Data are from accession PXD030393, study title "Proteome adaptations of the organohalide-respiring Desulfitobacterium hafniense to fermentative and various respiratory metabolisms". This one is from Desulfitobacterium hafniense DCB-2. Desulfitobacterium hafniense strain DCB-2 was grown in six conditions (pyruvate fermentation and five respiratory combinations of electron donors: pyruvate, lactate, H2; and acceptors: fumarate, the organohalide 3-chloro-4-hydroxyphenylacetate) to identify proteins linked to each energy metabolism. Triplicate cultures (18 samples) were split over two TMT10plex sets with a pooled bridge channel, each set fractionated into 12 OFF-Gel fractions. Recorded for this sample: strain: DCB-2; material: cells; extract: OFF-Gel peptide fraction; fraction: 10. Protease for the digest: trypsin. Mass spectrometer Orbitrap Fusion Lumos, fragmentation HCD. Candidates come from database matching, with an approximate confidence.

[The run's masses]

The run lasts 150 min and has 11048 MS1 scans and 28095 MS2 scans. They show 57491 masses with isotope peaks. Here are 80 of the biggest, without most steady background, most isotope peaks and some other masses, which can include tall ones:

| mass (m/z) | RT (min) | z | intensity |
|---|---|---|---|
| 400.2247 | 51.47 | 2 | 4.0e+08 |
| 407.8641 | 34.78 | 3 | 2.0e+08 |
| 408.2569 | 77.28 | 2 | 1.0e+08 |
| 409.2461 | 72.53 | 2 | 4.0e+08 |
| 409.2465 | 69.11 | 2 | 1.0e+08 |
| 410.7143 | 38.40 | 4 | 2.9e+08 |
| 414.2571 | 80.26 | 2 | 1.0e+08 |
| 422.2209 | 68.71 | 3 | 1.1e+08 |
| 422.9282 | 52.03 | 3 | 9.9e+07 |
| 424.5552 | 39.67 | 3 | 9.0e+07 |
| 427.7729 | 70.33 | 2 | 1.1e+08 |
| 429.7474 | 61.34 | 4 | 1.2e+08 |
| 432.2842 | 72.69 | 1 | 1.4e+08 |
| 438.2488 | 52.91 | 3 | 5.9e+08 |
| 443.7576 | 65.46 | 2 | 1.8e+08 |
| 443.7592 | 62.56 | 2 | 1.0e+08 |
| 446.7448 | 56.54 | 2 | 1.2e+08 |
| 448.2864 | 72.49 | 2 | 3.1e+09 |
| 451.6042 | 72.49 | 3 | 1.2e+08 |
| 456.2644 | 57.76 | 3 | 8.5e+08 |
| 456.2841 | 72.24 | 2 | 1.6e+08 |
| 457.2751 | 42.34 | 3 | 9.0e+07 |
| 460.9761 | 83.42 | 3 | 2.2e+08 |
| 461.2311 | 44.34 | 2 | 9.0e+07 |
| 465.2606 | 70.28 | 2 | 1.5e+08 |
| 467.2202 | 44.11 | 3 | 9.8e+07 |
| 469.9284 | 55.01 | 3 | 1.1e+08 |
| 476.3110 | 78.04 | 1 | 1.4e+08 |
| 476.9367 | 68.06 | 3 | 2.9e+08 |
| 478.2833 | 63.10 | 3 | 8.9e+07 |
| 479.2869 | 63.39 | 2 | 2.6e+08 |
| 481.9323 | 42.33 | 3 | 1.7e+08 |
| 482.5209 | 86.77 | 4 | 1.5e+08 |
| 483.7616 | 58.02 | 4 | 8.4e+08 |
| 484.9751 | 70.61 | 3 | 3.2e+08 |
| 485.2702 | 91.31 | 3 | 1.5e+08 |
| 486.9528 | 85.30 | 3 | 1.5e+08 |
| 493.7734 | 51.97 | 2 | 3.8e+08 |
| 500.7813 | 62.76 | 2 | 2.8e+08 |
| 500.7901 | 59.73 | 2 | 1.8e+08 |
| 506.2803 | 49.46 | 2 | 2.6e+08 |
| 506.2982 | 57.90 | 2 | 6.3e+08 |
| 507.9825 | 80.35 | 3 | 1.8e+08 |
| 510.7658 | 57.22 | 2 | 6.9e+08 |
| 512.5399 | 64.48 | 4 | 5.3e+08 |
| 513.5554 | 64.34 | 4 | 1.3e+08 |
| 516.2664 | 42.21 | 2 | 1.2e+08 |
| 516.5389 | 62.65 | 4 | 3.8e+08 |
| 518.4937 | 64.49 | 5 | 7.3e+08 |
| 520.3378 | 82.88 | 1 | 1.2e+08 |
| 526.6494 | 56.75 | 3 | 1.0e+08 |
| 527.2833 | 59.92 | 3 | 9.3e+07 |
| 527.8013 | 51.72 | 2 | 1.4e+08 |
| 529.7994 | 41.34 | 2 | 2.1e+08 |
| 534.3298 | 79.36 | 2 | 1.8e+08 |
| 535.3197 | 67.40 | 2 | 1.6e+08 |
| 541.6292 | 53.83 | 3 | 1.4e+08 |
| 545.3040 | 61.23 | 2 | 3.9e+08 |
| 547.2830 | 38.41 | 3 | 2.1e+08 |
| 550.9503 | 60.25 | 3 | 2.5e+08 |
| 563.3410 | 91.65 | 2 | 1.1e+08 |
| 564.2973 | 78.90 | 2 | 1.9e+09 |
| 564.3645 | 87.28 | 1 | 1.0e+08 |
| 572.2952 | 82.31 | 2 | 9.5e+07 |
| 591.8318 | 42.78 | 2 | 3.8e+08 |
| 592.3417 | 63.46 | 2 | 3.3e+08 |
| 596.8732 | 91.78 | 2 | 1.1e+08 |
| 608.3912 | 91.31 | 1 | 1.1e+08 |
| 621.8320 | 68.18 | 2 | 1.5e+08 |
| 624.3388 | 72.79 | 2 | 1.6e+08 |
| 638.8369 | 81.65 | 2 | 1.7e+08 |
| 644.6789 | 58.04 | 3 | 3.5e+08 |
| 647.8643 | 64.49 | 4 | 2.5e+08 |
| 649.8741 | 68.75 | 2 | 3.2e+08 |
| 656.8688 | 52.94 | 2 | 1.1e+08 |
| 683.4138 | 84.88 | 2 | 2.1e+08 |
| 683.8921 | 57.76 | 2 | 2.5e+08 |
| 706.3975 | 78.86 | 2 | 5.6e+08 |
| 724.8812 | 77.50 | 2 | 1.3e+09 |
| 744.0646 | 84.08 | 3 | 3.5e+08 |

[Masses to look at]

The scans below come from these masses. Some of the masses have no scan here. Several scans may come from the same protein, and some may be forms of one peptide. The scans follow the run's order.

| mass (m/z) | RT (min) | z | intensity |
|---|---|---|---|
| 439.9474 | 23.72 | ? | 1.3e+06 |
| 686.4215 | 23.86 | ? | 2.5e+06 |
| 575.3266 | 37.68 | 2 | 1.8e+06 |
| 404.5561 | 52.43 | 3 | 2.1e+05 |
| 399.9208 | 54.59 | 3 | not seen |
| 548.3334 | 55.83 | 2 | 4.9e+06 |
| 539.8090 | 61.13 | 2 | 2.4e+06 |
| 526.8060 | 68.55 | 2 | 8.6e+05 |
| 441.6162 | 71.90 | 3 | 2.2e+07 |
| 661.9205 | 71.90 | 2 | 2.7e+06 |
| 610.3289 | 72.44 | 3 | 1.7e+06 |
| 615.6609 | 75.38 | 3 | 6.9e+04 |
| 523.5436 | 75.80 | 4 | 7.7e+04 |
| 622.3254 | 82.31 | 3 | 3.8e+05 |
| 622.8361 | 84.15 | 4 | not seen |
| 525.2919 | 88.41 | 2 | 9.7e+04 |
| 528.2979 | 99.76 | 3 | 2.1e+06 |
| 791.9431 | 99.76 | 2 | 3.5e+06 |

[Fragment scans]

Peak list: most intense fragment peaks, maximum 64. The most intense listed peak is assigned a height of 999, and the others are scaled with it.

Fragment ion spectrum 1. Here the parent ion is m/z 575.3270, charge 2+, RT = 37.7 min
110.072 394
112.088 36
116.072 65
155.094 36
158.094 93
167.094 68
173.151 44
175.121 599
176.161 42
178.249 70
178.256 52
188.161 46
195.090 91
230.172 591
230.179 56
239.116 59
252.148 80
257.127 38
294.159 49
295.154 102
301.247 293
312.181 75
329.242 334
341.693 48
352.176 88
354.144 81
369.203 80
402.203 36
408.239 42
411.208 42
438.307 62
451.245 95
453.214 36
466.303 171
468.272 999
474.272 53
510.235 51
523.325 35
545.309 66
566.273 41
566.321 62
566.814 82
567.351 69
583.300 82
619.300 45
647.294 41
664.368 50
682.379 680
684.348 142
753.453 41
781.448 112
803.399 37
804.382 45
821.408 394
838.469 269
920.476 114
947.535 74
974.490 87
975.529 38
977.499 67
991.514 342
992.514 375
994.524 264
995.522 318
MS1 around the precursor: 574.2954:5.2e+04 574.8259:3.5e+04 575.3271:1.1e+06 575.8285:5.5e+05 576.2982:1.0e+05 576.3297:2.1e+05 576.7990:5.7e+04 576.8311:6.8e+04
Peak assignments:
- immonium H, 110.072
- immonium R-NH3, 112.088
- y1-NH3, 158.094
- int(GH-CO), 167.094
- y1, 175.121
- int(GH), 195.090
- tag ion, 230.172
- int(HT), 239.116
- int(VGH), 294.159
- y2-NH3, 295.154
- a1, 301.247
- y2, 312.181
- b1, 329.242
- b4++, 341.693
- y3-NH3, 352.176
- int(HTD), 354.144
- y3, 369.203
- y7-H2O++, 402.203
- y7++, 411.208
- a2, 438.307
- y4-NH3, 451.245
- int(HTDV), 453.214
- b2, 466.303
- y4, 468.272
- y5-NH3, 566.273
- parent-H2O++, 566.321
- parent-NH3++, 566.814
- b3, 567.351
- y5, 583.300
- b4-H2O, 664.368
- b4, 682.379
- y6, 684.348
- a5, 753.453
- b5, 781.448
- y7-H2O, 803.399
- y7-NH3, 804.382
- y7, 821.408
- b6, 838.469
- a7, 947.535
- b7, 975.529
Putative peptide: [TMT6plex]-VHTDVGHR - 99%

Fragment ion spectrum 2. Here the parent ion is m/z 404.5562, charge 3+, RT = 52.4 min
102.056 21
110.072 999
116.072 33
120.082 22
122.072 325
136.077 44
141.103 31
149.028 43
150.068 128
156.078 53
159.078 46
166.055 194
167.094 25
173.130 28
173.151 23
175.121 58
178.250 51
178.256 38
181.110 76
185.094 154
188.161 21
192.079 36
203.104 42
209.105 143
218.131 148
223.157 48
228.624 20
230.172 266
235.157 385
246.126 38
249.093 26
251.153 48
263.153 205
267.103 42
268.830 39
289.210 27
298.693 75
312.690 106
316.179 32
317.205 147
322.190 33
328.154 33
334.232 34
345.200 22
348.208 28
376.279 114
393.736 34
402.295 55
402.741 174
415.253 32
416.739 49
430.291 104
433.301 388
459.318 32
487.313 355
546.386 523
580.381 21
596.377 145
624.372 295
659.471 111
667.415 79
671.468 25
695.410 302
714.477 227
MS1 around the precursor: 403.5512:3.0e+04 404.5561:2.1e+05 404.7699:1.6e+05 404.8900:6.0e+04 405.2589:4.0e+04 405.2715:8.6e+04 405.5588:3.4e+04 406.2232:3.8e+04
Peak assignments:
- y1-CH4SO, 102.056
- immonium H, 110.072
- y1, 166.055
- y2-CH4SO, 203.104
- tag ion, 230.172
- y2-H2O, 249.093
- y2, 267.103
- a1, 289.210
- b4++, 312.690
- b1, 317.205
- int(AHL), 322.190
- b5++, 348.208
- a2, 402.295
- b6++, 416.739
- b2, 430.291
- a3, 459.318
- b3, 487.313
- a4, 596.377
- b4, 624.372
- a5, 667.415
- b5, 695.410
Putative peptide: [TMT6plex]-SIGHAHLTM[Oxidation] - 99%

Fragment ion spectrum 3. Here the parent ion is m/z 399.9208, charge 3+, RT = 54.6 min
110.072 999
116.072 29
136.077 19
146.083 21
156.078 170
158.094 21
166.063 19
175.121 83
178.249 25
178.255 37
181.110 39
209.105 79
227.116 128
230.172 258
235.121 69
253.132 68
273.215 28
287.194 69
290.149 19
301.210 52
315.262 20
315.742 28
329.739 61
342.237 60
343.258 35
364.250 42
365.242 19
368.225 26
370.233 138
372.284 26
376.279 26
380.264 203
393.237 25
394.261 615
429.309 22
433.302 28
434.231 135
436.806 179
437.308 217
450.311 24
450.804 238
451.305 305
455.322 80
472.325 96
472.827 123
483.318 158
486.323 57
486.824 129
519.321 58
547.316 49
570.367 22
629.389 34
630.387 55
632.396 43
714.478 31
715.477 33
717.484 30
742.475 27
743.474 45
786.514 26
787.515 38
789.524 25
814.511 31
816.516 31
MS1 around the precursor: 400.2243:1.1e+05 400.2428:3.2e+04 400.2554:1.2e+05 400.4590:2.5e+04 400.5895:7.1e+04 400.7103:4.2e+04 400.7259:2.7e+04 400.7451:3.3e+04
Peak assignments:
- immonium H, 110.072
- y2-H2O, 209.105
- y2, 227.116
- tag ion, 230.172
- a1, 273.215
- b1, 301.210
- b2++, 329.739
- b3++, 394.261
- b4++, 450.804
- b5++, 486.323
- b3, 787.515
Putative peptide: [TMT6plex]-AK[TMT6plex]ELAHA - 35% or something else - 65%

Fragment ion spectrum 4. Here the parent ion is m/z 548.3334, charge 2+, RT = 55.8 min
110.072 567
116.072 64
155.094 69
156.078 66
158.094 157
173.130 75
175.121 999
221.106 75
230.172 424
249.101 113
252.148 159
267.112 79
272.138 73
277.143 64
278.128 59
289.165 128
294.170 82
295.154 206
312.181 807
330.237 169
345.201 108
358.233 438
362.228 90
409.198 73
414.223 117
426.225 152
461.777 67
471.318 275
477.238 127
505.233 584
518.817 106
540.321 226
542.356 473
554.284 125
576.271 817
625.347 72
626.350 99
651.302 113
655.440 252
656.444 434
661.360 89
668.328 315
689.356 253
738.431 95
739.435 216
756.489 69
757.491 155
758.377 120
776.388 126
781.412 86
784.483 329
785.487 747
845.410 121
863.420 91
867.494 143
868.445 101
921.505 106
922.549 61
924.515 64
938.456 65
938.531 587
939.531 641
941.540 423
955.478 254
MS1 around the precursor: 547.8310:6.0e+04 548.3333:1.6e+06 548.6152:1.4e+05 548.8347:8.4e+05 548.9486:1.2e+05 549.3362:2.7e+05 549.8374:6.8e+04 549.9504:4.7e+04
Peak assignments:
- immonium H, 110.072
- y1-NH3, 158.094
- y1, 175.121
- tag ion, 230.172
- y2-H2O, 294.170
- y2-NH3, 295.154
- y2, 312.181
- a1, 330.237
- b1, 358.233
- b2, 471.318
- b3, 542.356
- y5, 625.347
- b4, 655.440
- y6, 738.431
- a5, 756.489
- b5, 784.483
Putative peptide: [TMT6plex]-QLALEHR - 99%

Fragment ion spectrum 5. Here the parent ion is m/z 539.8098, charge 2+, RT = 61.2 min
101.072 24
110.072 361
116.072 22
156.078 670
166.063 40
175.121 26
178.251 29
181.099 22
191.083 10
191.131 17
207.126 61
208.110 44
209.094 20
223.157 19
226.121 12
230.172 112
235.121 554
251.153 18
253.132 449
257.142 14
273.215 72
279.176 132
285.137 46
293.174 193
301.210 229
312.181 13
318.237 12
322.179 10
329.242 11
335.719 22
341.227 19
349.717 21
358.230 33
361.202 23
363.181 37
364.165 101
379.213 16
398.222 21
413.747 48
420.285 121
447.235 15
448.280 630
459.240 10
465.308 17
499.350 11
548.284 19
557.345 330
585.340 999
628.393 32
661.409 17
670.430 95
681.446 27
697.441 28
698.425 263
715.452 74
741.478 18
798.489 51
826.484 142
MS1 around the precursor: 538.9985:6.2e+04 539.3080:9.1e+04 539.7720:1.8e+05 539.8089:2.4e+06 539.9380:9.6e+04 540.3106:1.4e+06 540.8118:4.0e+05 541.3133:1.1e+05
Peak assignments:
- immonium Q, 101.072
- immonium H, 110.072
- y1, 156.078
- int(HI-CO), 223.157
- int(QP), 226.121
- tag ion, 230.172
- y2-H2O, 235.121
- int(HI), 251.153
- y2, 253.132
- int(FH-CO), 257.142
- a1, 273.215
- int(FH), 285.137
- b1, 301.210
- b4++, 349.717
- y3-H2O, 363.181
- y3-NH3, 364.165
- int(HIQ), 379.213
- int(FHI), 398.222
- b5++, 413.747
- a2, 420.285
- b2, 448.280
- a3, 557.345
- b3, 585.340
- a4, 670.430
- b4, 698.425
- a5, 798.489
- b5, 826.484
Putative peptide: [TMT6plex]-AFHIQPH - 98%

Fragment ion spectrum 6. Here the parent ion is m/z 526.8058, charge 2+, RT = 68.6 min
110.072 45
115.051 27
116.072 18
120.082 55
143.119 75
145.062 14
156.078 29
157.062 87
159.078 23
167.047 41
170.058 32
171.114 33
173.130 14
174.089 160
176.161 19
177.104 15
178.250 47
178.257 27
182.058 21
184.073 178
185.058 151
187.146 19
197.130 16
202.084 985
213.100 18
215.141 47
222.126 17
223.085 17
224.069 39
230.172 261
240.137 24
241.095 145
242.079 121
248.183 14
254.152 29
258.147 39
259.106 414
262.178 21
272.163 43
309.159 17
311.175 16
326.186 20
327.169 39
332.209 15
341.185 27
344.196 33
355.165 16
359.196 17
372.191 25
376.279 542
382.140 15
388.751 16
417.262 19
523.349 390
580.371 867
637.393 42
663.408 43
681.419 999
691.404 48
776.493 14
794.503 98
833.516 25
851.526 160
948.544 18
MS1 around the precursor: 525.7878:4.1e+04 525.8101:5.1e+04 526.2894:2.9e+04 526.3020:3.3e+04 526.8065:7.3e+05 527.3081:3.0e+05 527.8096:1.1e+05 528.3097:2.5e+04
Peak assignments:
- immonium F, 120.082
- int(GL-CO), 143.119
- int(SG), 145.062
- int(TG), 159.078
- int(GL), 171.114
- a2, 174.089
- b2-H2O, 184.073
- b2-NH3, 185.058
- int(LT-CO), 187.146
- int(LT-H2O), 197.130
- b2, 202.084
- int(LT), 215.141
- tag ion, 230.172
- int(SGL-H2O), 240.137
- b3-H2O, 241.095
- b3-NH3, 242.079
- int(GLT-H2O), 254.152
- int(SGL), 258.147
- b3, 259.106
- int(GLT), 272.163
- y4-H2O++, 332.209
- a4, 344.196
- b4-NH3, 355.165
- int(SGLT), 359.196
- b4, 372.191
- y1, 376.279
- y5-H2O++, 388.751
- y6-H2O++, 417.262
- y2, 523.349
- y3, 580.371
- y4-H2O, 663.408
- y4, 681.419
- y5-H2O, 776.493
- y5, 794.503
- y6-H2O, 833.516
- y6, 851.526
Putative peptide: NSGLTGFK[TMT6plex] - 99%

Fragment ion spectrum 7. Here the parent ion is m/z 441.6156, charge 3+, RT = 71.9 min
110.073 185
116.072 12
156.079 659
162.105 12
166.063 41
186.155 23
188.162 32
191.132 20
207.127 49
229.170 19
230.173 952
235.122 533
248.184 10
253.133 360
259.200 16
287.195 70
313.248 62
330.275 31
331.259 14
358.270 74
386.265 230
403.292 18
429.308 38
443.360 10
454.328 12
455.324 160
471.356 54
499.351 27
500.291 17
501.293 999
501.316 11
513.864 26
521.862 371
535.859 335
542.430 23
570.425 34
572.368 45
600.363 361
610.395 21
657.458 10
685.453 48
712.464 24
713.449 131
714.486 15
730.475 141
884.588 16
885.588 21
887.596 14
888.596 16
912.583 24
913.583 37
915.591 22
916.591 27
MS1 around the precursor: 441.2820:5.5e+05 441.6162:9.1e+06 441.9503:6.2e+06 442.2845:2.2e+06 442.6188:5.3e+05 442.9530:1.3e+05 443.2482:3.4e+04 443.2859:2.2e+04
Peak assignments:
- immonium H, 110.073
- y1, 156.079
- tag ion, 230.173
- y2-H2O, 235.122
- y2, 253.133
- a1, 259.200
- b1, 287.195
- a2, 358.270
- b2, 386.265
- int(LK[TMT6plex]-CO), 443.360
- int(K[TMT6plex]P), 455.324
- int(LK[TMT6plex]), 471.356
- b3, 501.293
- b6++, 535.859
- int(VLK[TMT6plex]), 570.425
- a4, 572.368
- b4, 600.363
- y3, 610.395
- a5, 685.453
- b5, 713.449
Putative peptide: [TMT6plex]-GVDVLK[TMT6plex]PH - 99%

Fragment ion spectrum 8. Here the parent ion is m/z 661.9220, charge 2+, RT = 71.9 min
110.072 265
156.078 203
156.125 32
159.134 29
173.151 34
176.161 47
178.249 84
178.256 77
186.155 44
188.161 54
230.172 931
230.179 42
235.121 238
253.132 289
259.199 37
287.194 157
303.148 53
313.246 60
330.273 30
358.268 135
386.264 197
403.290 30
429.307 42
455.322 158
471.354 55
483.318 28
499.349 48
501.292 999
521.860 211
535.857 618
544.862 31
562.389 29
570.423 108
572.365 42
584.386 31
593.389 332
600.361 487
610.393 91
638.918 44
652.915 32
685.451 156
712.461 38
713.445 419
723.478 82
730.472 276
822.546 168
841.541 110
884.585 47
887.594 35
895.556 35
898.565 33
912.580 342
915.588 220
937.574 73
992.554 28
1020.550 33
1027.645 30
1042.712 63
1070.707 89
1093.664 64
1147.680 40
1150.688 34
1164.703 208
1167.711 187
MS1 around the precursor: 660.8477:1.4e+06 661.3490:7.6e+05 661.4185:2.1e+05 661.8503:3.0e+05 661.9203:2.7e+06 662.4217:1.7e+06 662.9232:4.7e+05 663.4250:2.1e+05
The same neutral mass as scan 7, in a different charge state and at about the same time. Recurring here: that scan's b2, b3, b4, b5, b6++, y1, y2 and y3.
Peak assignments:
- immonium H, 110.072
- y1, 156.078
- tag ion, 230.172
- y2-H2O, 235.121
- y2, 253.132
- a1, 259.199
- b1, 287.194
- a2, 358.268
- b2, 386.264
- int(K[TMT6plex]P), 455.322
- int(LK[TMT6plex]), 471.354
- b3, 501.292
- b6++, 535.857
- int(VLK[TMT6plex]), 570.423
- a4, 572.365
- b7++, 584.386
- b4, 600.361
- y3, 610.393
- parent-H2O++, 652.915
- a5, 685.451
- b5, 713.445
- y4, 723.478
- y5, 822.546
- y6, 937.574
- a6, 1042.712
- b6, 1070.707
Putative peptide: [TMT6plex]-GVDVLK[TMT6plex]PH - 99%

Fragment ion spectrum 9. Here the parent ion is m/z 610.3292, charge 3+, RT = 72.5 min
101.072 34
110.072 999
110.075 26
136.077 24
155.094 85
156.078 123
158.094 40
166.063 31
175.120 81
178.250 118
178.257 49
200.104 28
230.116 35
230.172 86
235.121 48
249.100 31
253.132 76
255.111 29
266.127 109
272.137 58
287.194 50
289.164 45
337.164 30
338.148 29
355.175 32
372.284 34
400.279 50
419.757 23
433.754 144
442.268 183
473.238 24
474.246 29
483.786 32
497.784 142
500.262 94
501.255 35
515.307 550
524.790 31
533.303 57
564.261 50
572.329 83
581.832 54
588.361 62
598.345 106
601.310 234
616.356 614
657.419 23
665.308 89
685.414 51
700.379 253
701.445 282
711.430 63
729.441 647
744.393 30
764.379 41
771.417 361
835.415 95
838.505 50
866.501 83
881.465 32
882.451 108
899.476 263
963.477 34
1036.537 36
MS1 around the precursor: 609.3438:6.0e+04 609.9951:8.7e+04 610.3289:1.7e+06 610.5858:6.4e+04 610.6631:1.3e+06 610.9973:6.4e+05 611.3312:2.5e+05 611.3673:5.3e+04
Peak assignments:
- immonium Q, 101.072
- immonium H, 110.072
- y1-NH3, 158.094
- y1, 175.120
- int(QA), 200.104
- int(TGA), 230.116
- tag ion, 230.172
- int(HQ), 266.127
- y2-NH3, 272.137
- b1, 287.194
- y2, 289.164
- int(HQA), 337.164
- a2, 372.284
- b2, 400.279
- b6++, 433.754
- y9-H2O++, 473.238
- b7++, 497.784
- y5-CH4SO, 500.262
- b3, 515.307
- b8-NH3++, 524.790
- b8++, 533.303
- y5, 564.261
- a4, 588.361
- b4-H2O, 598.345
- y6-CH4SO, 601.310
- b4, 616.356
- y6, 665.308
- y7-CH4SO, 700.379
- a5, 701.445
- b5-H2O, 711.430
- b5, 729.441
- y7, 764.379
- y8-CH4SO, 771.417
- y8, 835.415
- a6, 838.505
- b6, 866.501
- y9-CH4SO, 899.476
- y9, 963.477
- y10-CH4SO, 1036.537
Putative peptide: [TMT6plex]-GLDTLHQAVTGAM[Oxidation]NR - 99%

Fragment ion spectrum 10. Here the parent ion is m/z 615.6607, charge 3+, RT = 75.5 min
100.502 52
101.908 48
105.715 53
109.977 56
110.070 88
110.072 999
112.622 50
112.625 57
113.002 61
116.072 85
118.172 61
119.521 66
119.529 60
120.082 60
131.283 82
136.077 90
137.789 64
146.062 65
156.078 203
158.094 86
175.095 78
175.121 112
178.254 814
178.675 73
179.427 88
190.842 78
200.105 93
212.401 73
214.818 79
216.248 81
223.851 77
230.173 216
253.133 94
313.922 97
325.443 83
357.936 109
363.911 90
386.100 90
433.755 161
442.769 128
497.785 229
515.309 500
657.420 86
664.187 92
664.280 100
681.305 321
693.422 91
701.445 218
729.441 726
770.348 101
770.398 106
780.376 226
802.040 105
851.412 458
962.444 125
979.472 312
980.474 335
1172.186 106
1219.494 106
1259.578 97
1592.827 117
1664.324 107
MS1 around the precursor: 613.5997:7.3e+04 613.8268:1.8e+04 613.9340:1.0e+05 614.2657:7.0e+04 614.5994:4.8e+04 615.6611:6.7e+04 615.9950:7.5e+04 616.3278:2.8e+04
Compared with scan 9, this peptide measures about 15.99 Da heavier. Shared peaks include scan 9's b3, b5, b6++, b7++ and y1. Moved by the same mass: that scan's y6 to 681.305, y7 to 780.376, y8 to 851.412, y9 to 979.472.
Peak assignments:
- immonium H, 110.072
- y1-NH3, 158.094
- y1, 175.121
- int(QA), 200.105
- tag ion, 230.173
- b6++, 433.755
- b7++, 497.785
- b3, 515.309
- y6-NH3, 664.280
- y6, 681.305
- a5, 701.445
- b5, 729.441
- b13-NH3++, 770.398
- y7, 780.376
- y8, 851.412
- y9-NH3, 962.444
- y9, 979.472
- y9 iso1, 980.474
Putative peptide: [TMT6plex]-GLDTLHQAVTGAM[Dioxidation]NR - 85% or something else - 15%

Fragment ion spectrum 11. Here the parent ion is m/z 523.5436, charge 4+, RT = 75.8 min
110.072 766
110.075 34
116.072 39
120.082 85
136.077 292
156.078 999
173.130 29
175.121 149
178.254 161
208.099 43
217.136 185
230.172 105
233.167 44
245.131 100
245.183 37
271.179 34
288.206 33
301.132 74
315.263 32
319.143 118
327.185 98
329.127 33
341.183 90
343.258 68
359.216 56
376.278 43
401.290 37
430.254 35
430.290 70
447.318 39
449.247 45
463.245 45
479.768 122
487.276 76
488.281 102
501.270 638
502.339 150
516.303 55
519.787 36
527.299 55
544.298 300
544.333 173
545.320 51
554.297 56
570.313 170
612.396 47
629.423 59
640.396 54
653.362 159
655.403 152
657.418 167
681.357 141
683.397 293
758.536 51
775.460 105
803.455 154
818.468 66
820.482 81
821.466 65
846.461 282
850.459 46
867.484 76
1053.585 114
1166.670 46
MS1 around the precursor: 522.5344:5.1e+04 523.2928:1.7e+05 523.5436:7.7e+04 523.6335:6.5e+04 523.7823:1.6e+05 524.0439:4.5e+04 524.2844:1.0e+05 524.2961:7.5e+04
Peak assignments:
- immonium H, 110.072
- immonium F, 120.082
- y1, 175.121
- tag ion, 230.172
- y2-NH3, 271.179
- y2, 288.206
- b5++, 341.183
- b1, 359.216
- y3, 401.290
- b2, 430.254
- b7++, 463.245
- b3, 487.276
- y4, 502.339
- a4, 516.303
- b8++, 519.787
- y9++, 527.299
- b4, 544.298
- b9-H2O++, 554.297
- a5, 653.362
- b5, 681.357
- y7-NH3, 850.459
- y7, 867.484
- y9, 1053.585
- y10, 1166.670
Putative peptide: [TMT6plex]-EAGGHPFLSVNNHTLLR - 99%

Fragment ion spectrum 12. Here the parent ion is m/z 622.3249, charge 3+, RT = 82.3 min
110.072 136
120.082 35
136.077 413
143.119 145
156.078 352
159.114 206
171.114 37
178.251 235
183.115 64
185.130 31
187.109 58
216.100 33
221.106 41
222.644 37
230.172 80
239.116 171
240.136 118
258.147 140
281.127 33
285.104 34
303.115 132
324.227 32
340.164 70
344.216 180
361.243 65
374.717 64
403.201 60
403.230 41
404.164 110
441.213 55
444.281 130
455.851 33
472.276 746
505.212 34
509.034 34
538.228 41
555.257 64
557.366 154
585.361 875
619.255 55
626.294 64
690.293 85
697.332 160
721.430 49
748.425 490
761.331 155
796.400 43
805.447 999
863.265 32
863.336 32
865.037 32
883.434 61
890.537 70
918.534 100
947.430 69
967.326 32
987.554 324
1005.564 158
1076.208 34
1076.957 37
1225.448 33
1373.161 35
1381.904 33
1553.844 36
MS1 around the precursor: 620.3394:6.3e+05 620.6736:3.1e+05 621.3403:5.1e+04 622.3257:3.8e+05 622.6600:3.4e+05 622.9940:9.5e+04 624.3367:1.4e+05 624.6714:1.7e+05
Peak assignments:
- immonium H, 110.072
- immonium Y, 136.077
- int(GI-CO), 143.119
- y1, 156.078
- int(SV-CO), 159.114
- int(GI), 171.114
- int(SV), 187.109
- int(NT), 216.100
- tag ion, 230.172
- y2-CH4SO, 239.116
- int(GIS-H2O), 240.136
- int(GIS), 258.147
- y2-H2O, 285.104
- y2, 303.115
- y3-CH4SO, 340.164
- b1, 344.216
- y3, 404.164
- y4-CH4SO, 441.213
- a2, 444.281
- b2, 472.276
- y4, 505.212
- y5-CH4SO, 555.257
- a3, 557.366
- b3, 585.361
- y5, 619.255
- y6-CH4SO, 626.294
- y6, 690.293
- y7-CH4SO, 697.332
- b4, 748.425
- y7, 761.331
- y8-CH4SO, 796.400
- b5, 805.447
- y9-CH4SO, 883.434
- a6, 890.537
- b6, 918.534
- y9, 947.430
- b7-H2O, 987.554
- b7, 1005.564
Putative peptide: [TMT6plex]-NQLYGISVAANTTM[Oxidation]H - 99%

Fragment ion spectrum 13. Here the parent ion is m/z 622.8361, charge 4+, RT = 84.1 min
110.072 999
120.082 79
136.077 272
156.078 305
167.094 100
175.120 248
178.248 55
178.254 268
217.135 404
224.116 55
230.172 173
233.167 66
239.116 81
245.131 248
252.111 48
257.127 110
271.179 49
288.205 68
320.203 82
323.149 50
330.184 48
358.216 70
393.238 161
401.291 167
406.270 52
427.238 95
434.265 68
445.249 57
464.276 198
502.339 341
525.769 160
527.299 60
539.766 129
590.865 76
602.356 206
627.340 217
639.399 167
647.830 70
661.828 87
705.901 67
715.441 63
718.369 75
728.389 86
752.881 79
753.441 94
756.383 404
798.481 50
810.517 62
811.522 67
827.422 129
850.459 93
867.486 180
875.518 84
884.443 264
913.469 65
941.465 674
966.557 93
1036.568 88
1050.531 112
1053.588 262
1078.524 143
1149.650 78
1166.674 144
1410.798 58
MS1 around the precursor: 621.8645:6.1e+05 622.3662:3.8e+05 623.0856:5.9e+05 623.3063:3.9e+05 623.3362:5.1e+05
Relative to scan 11, this peptide measures about 397.17 Da heavier. The peaks in common include scan 11's y1, y2, y3, y4, y7, y9, y9++ and y10. Shifted by that mass: scan 11's b1 to 756.383 (b4 here), b2 to 827.422 (b5 here), b3 to 884.443 (b6 here), b4 to 941.465 (b7 here), b5 to 1078.524 (b8 here).
Peak assignments:
- immonium H, 110.072
- immonium F, 120.082
- immonium Y, 136.077
- y1, 175.120
- int(PF-CO), 217.135
- int(NH-CO), 224.116
- tag ion, 230.172
- int(HT), 239.116
- int(PF), 245.131
- int(NH), 252.111
- y2-NH3, 271.179
- y2, 288.205
- y5++, 320.203
- int(AGGH), 323.149
- int(PFL), 358.216
- b1, 393.238
- y3, 401.291
- int(PFLS), 445.249
- b2, 464.276
- y4, 502.339
- y9++, 527.299
- b8++, 539.766
- b3, 627.340
- y5, 639.399
- b10++, 661.828
- y12++, 705.901
- b11++, 718.369
- a4, 728.389
- b12-H2O++, 752.881
- y6, 753.441
- b4, 756.383
- b5, 827.422
- y7-NH3, 850.459
- y7, 867.486
- b6, 884.443
- a7, 913.469
- b7, 941.465
- y8, 966.557
- y9-NH3, 1036.568
- a8, 1050.531
- y9, 1053.588
- b8, 1078.524
- y10-NH3, 1149.650
- y10, 1166.674
- y12, 1410.798
Putative peptide: [TMT6plex]-YAYEAGGHPFLSVNNHTLLR - 99%

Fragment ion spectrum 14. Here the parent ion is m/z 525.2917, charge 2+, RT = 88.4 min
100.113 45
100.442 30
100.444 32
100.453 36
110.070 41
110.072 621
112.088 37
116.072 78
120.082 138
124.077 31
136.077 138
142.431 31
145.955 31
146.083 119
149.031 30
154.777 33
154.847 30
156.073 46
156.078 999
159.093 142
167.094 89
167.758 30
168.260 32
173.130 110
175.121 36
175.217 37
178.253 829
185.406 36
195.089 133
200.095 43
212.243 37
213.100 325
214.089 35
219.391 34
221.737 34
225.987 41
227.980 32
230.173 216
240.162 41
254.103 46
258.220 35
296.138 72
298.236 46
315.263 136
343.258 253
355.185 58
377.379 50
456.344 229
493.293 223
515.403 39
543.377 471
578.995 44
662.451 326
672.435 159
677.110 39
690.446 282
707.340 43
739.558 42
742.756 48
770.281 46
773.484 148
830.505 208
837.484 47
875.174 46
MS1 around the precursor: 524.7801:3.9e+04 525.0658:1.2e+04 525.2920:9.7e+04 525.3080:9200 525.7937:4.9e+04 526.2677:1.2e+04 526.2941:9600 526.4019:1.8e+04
Peak assignments:
- immonium H, 110.072
- immonium F, 120.082
- y1, 156.078
- y2-H2O, 195.089
- y2, 213.100
- tag ion, 230.173
- y3-CH4SO, 296.138
- a1, 315.263
- b1, 343.258
- b2, 456.344
- parent-CH4SO++, 493.293
- b3, 543.377
- a4, 662.451
- b4-H2O, 672.435
- b4, 690.446
- b5-CH4SO, 773.484
- b6-CH4SO, 830.505
- b5, 837.484
Putative peptide: [TMT6plex]-LLSFM[Oxidation]GH - 99%

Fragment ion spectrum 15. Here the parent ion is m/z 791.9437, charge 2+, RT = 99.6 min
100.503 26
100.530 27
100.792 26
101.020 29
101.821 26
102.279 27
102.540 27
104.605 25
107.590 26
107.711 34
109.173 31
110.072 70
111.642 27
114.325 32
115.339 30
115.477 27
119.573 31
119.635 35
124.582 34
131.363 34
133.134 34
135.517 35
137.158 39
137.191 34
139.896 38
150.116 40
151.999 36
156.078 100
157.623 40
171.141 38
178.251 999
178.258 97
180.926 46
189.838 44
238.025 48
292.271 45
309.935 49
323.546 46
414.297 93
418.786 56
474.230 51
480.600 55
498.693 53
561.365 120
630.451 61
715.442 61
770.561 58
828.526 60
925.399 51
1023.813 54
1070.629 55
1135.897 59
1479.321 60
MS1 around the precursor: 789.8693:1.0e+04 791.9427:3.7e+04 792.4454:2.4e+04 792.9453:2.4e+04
Peak assignments:
- immonium H, 110.072
- y1, 156.078
- b2, 414.297
- b3, 561.365
- b5, 715.442
- b6, 828.526
- b9, 1070.629
Putative peptide: [TMT6plex]-AIFPGIQGGPLM[Oxidation]H - 85% or [TMT6plex]-AIFPGIQGGP[Oxidation]LMH - 10%
Positional isomers that this scan does not fully resolve.

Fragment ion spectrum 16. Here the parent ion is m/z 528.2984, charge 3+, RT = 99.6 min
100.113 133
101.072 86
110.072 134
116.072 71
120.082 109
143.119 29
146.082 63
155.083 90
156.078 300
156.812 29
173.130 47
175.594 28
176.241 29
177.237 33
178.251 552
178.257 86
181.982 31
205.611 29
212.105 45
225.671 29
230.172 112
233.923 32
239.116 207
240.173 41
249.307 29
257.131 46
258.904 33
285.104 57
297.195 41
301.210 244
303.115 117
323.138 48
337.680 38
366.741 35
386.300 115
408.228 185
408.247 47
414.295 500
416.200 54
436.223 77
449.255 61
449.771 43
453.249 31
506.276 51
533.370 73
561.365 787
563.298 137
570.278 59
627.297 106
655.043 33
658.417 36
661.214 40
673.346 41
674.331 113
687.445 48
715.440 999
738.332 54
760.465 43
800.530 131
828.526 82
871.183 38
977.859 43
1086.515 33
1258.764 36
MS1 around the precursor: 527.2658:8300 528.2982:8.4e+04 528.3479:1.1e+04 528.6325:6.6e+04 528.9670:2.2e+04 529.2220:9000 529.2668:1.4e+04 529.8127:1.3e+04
Same neutral mass as scan 15, at another charge and at about the same time. Recurring here: that scan's b2, b3, b5, b6 and y1.
Peak assignments:
- immonium Q, 101.072
- immonium H, 110.072
- immonium F, 120.082
- int(PG), 155.083
- y1, 156.078
- int(GGP), 212.105
- tag ion, 230.172
- y2-CH4SO, 239.116
- y4++, 257.131
- y2-H2O, 285.104
- b1, 301.210
- y2, 303.115
- a2, 386.300
- b2, 414.295
- y3, 416.200
- y4-CH4SO, 449.255
- int(PGIQG), 453.249
- y5-CH4SO, 506.276
- a3, 533.370
- b3, 561.365
- y6-CH4SO, 563.298
- y5, 570.278
- y6, 627.297
- b4, 658.417
- a5, 687.445
- b5, 715.440
- y7-NH3, 738.332
- a6, 800.530
- b6, 828.526
Putative peptide: [TMT6plex]-AIFPGIQGGPLM[Oxidation]H - 99%

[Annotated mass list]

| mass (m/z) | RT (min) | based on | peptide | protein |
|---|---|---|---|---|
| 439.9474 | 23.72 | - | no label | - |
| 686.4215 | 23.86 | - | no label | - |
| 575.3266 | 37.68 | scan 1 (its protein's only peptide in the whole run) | [TMT6plex]-VHTDVGHR | GTP diphosphokinase (B8FQT9) (rests on one peptide) |
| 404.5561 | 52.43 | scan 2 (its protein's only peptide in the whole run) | [TMT6plex]-SIGHAHLTM[Oxidation] | UPF0340 protein Dhaf_4827 (B8FZ70) (rests on one peptide) |
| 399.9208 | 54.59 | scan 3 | [TMT6plex]-AK[TMT6plex]ELAHA (only a guess) | Cobalamin B12-binding domain protein (B8FXL1), if the peptide is right |
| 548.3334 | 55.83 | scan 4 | [TMT6plex]-QLALEHR | glyA |
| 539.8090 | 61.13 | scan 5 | [TMT6plex]-AFHIQPH | Ferredoxin (B8FSA7) |
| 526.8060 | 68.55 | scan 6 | NSGLTGFK[TMT6plex] | Cobalamin B12-binding domain protein (B8FXL1) |
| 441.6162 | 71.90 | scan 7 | [TMT6plex]-GVDVLK[TMT6plex]PH | Cobalamin B12-binding domain protein (B8FXL1) |
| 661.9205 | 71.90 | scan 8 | [TMT6plex]-GVDVLK[TMT6plex]PH | Cobalamin B12-binding domain protein (B8FXL1) |
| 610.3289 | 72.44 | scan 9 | [TMT6plex]-GLDTLHQAVTGAM[Oxidation]NR | Ferredoxin (B8FSA7) |
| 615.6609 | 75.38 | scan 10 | [TMT6plex]-GLDTLHQAVTGAM[Dioxidation]NR | Ferredoxin (B8FSA7) |
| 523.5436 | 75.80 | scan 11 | [TMT6plex]-EAGGHPFLSVNNHTLLR | Putative aminopeptidase (B8FTI6) |
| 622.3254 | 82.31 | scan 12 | [TMT6plex]-NQLYGISVAANTTM[Oxidation]H | Ferredoxin (B8FSA7) |
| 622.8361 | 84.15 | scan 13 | [TMT6plex]-YAYEAGGHPFLSVNNHTLLR | Putative aminopeptidase (B8FTI6) |
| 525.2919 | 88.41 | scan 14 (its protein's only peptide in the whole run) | [TMT6plex]-LLSFM[Oxidation]GH | Radical SAM domain protein (B8FTT8) (rests on one peptide) |
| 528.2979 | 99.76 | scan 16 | [TMT6plex]-AIFPGIQGGPLM[Oxidation]H | glyA |
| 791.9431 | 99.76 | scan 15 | [TMT6plex]-AIFPGIQGGPLM[Oxidation]H (site uncertain) | glyA |

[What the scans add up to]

- Scans 4, 15 and 16: 2 peptides of Serine hydroxymethyltransferase (glyA, B8FZ69). These scans cover residues 161-167 and 253-265 of its 417 residues.
- Scans 5, 9, 10 and 12: 3 peptides of Ferredoxin (Dhaf_3879, B8FSA7). These scans cover residues 109-115, 248-262 and 276-290 of its 616 residues.
- Scans 6, 7 and 8: 2 peptides of Cobalamin B12-binding domain protein (Dhaf_4611, B8FXL1). These scans cover residues 71-78 and 165-172 of its 210 residues. Scan 3 may belong here too.
- Scans 11 and 13: 2 peptides of Putative aminopeptidase (Dhaf_2391, B8FTI6). These scans cover residues 44-63 of its 370 residues.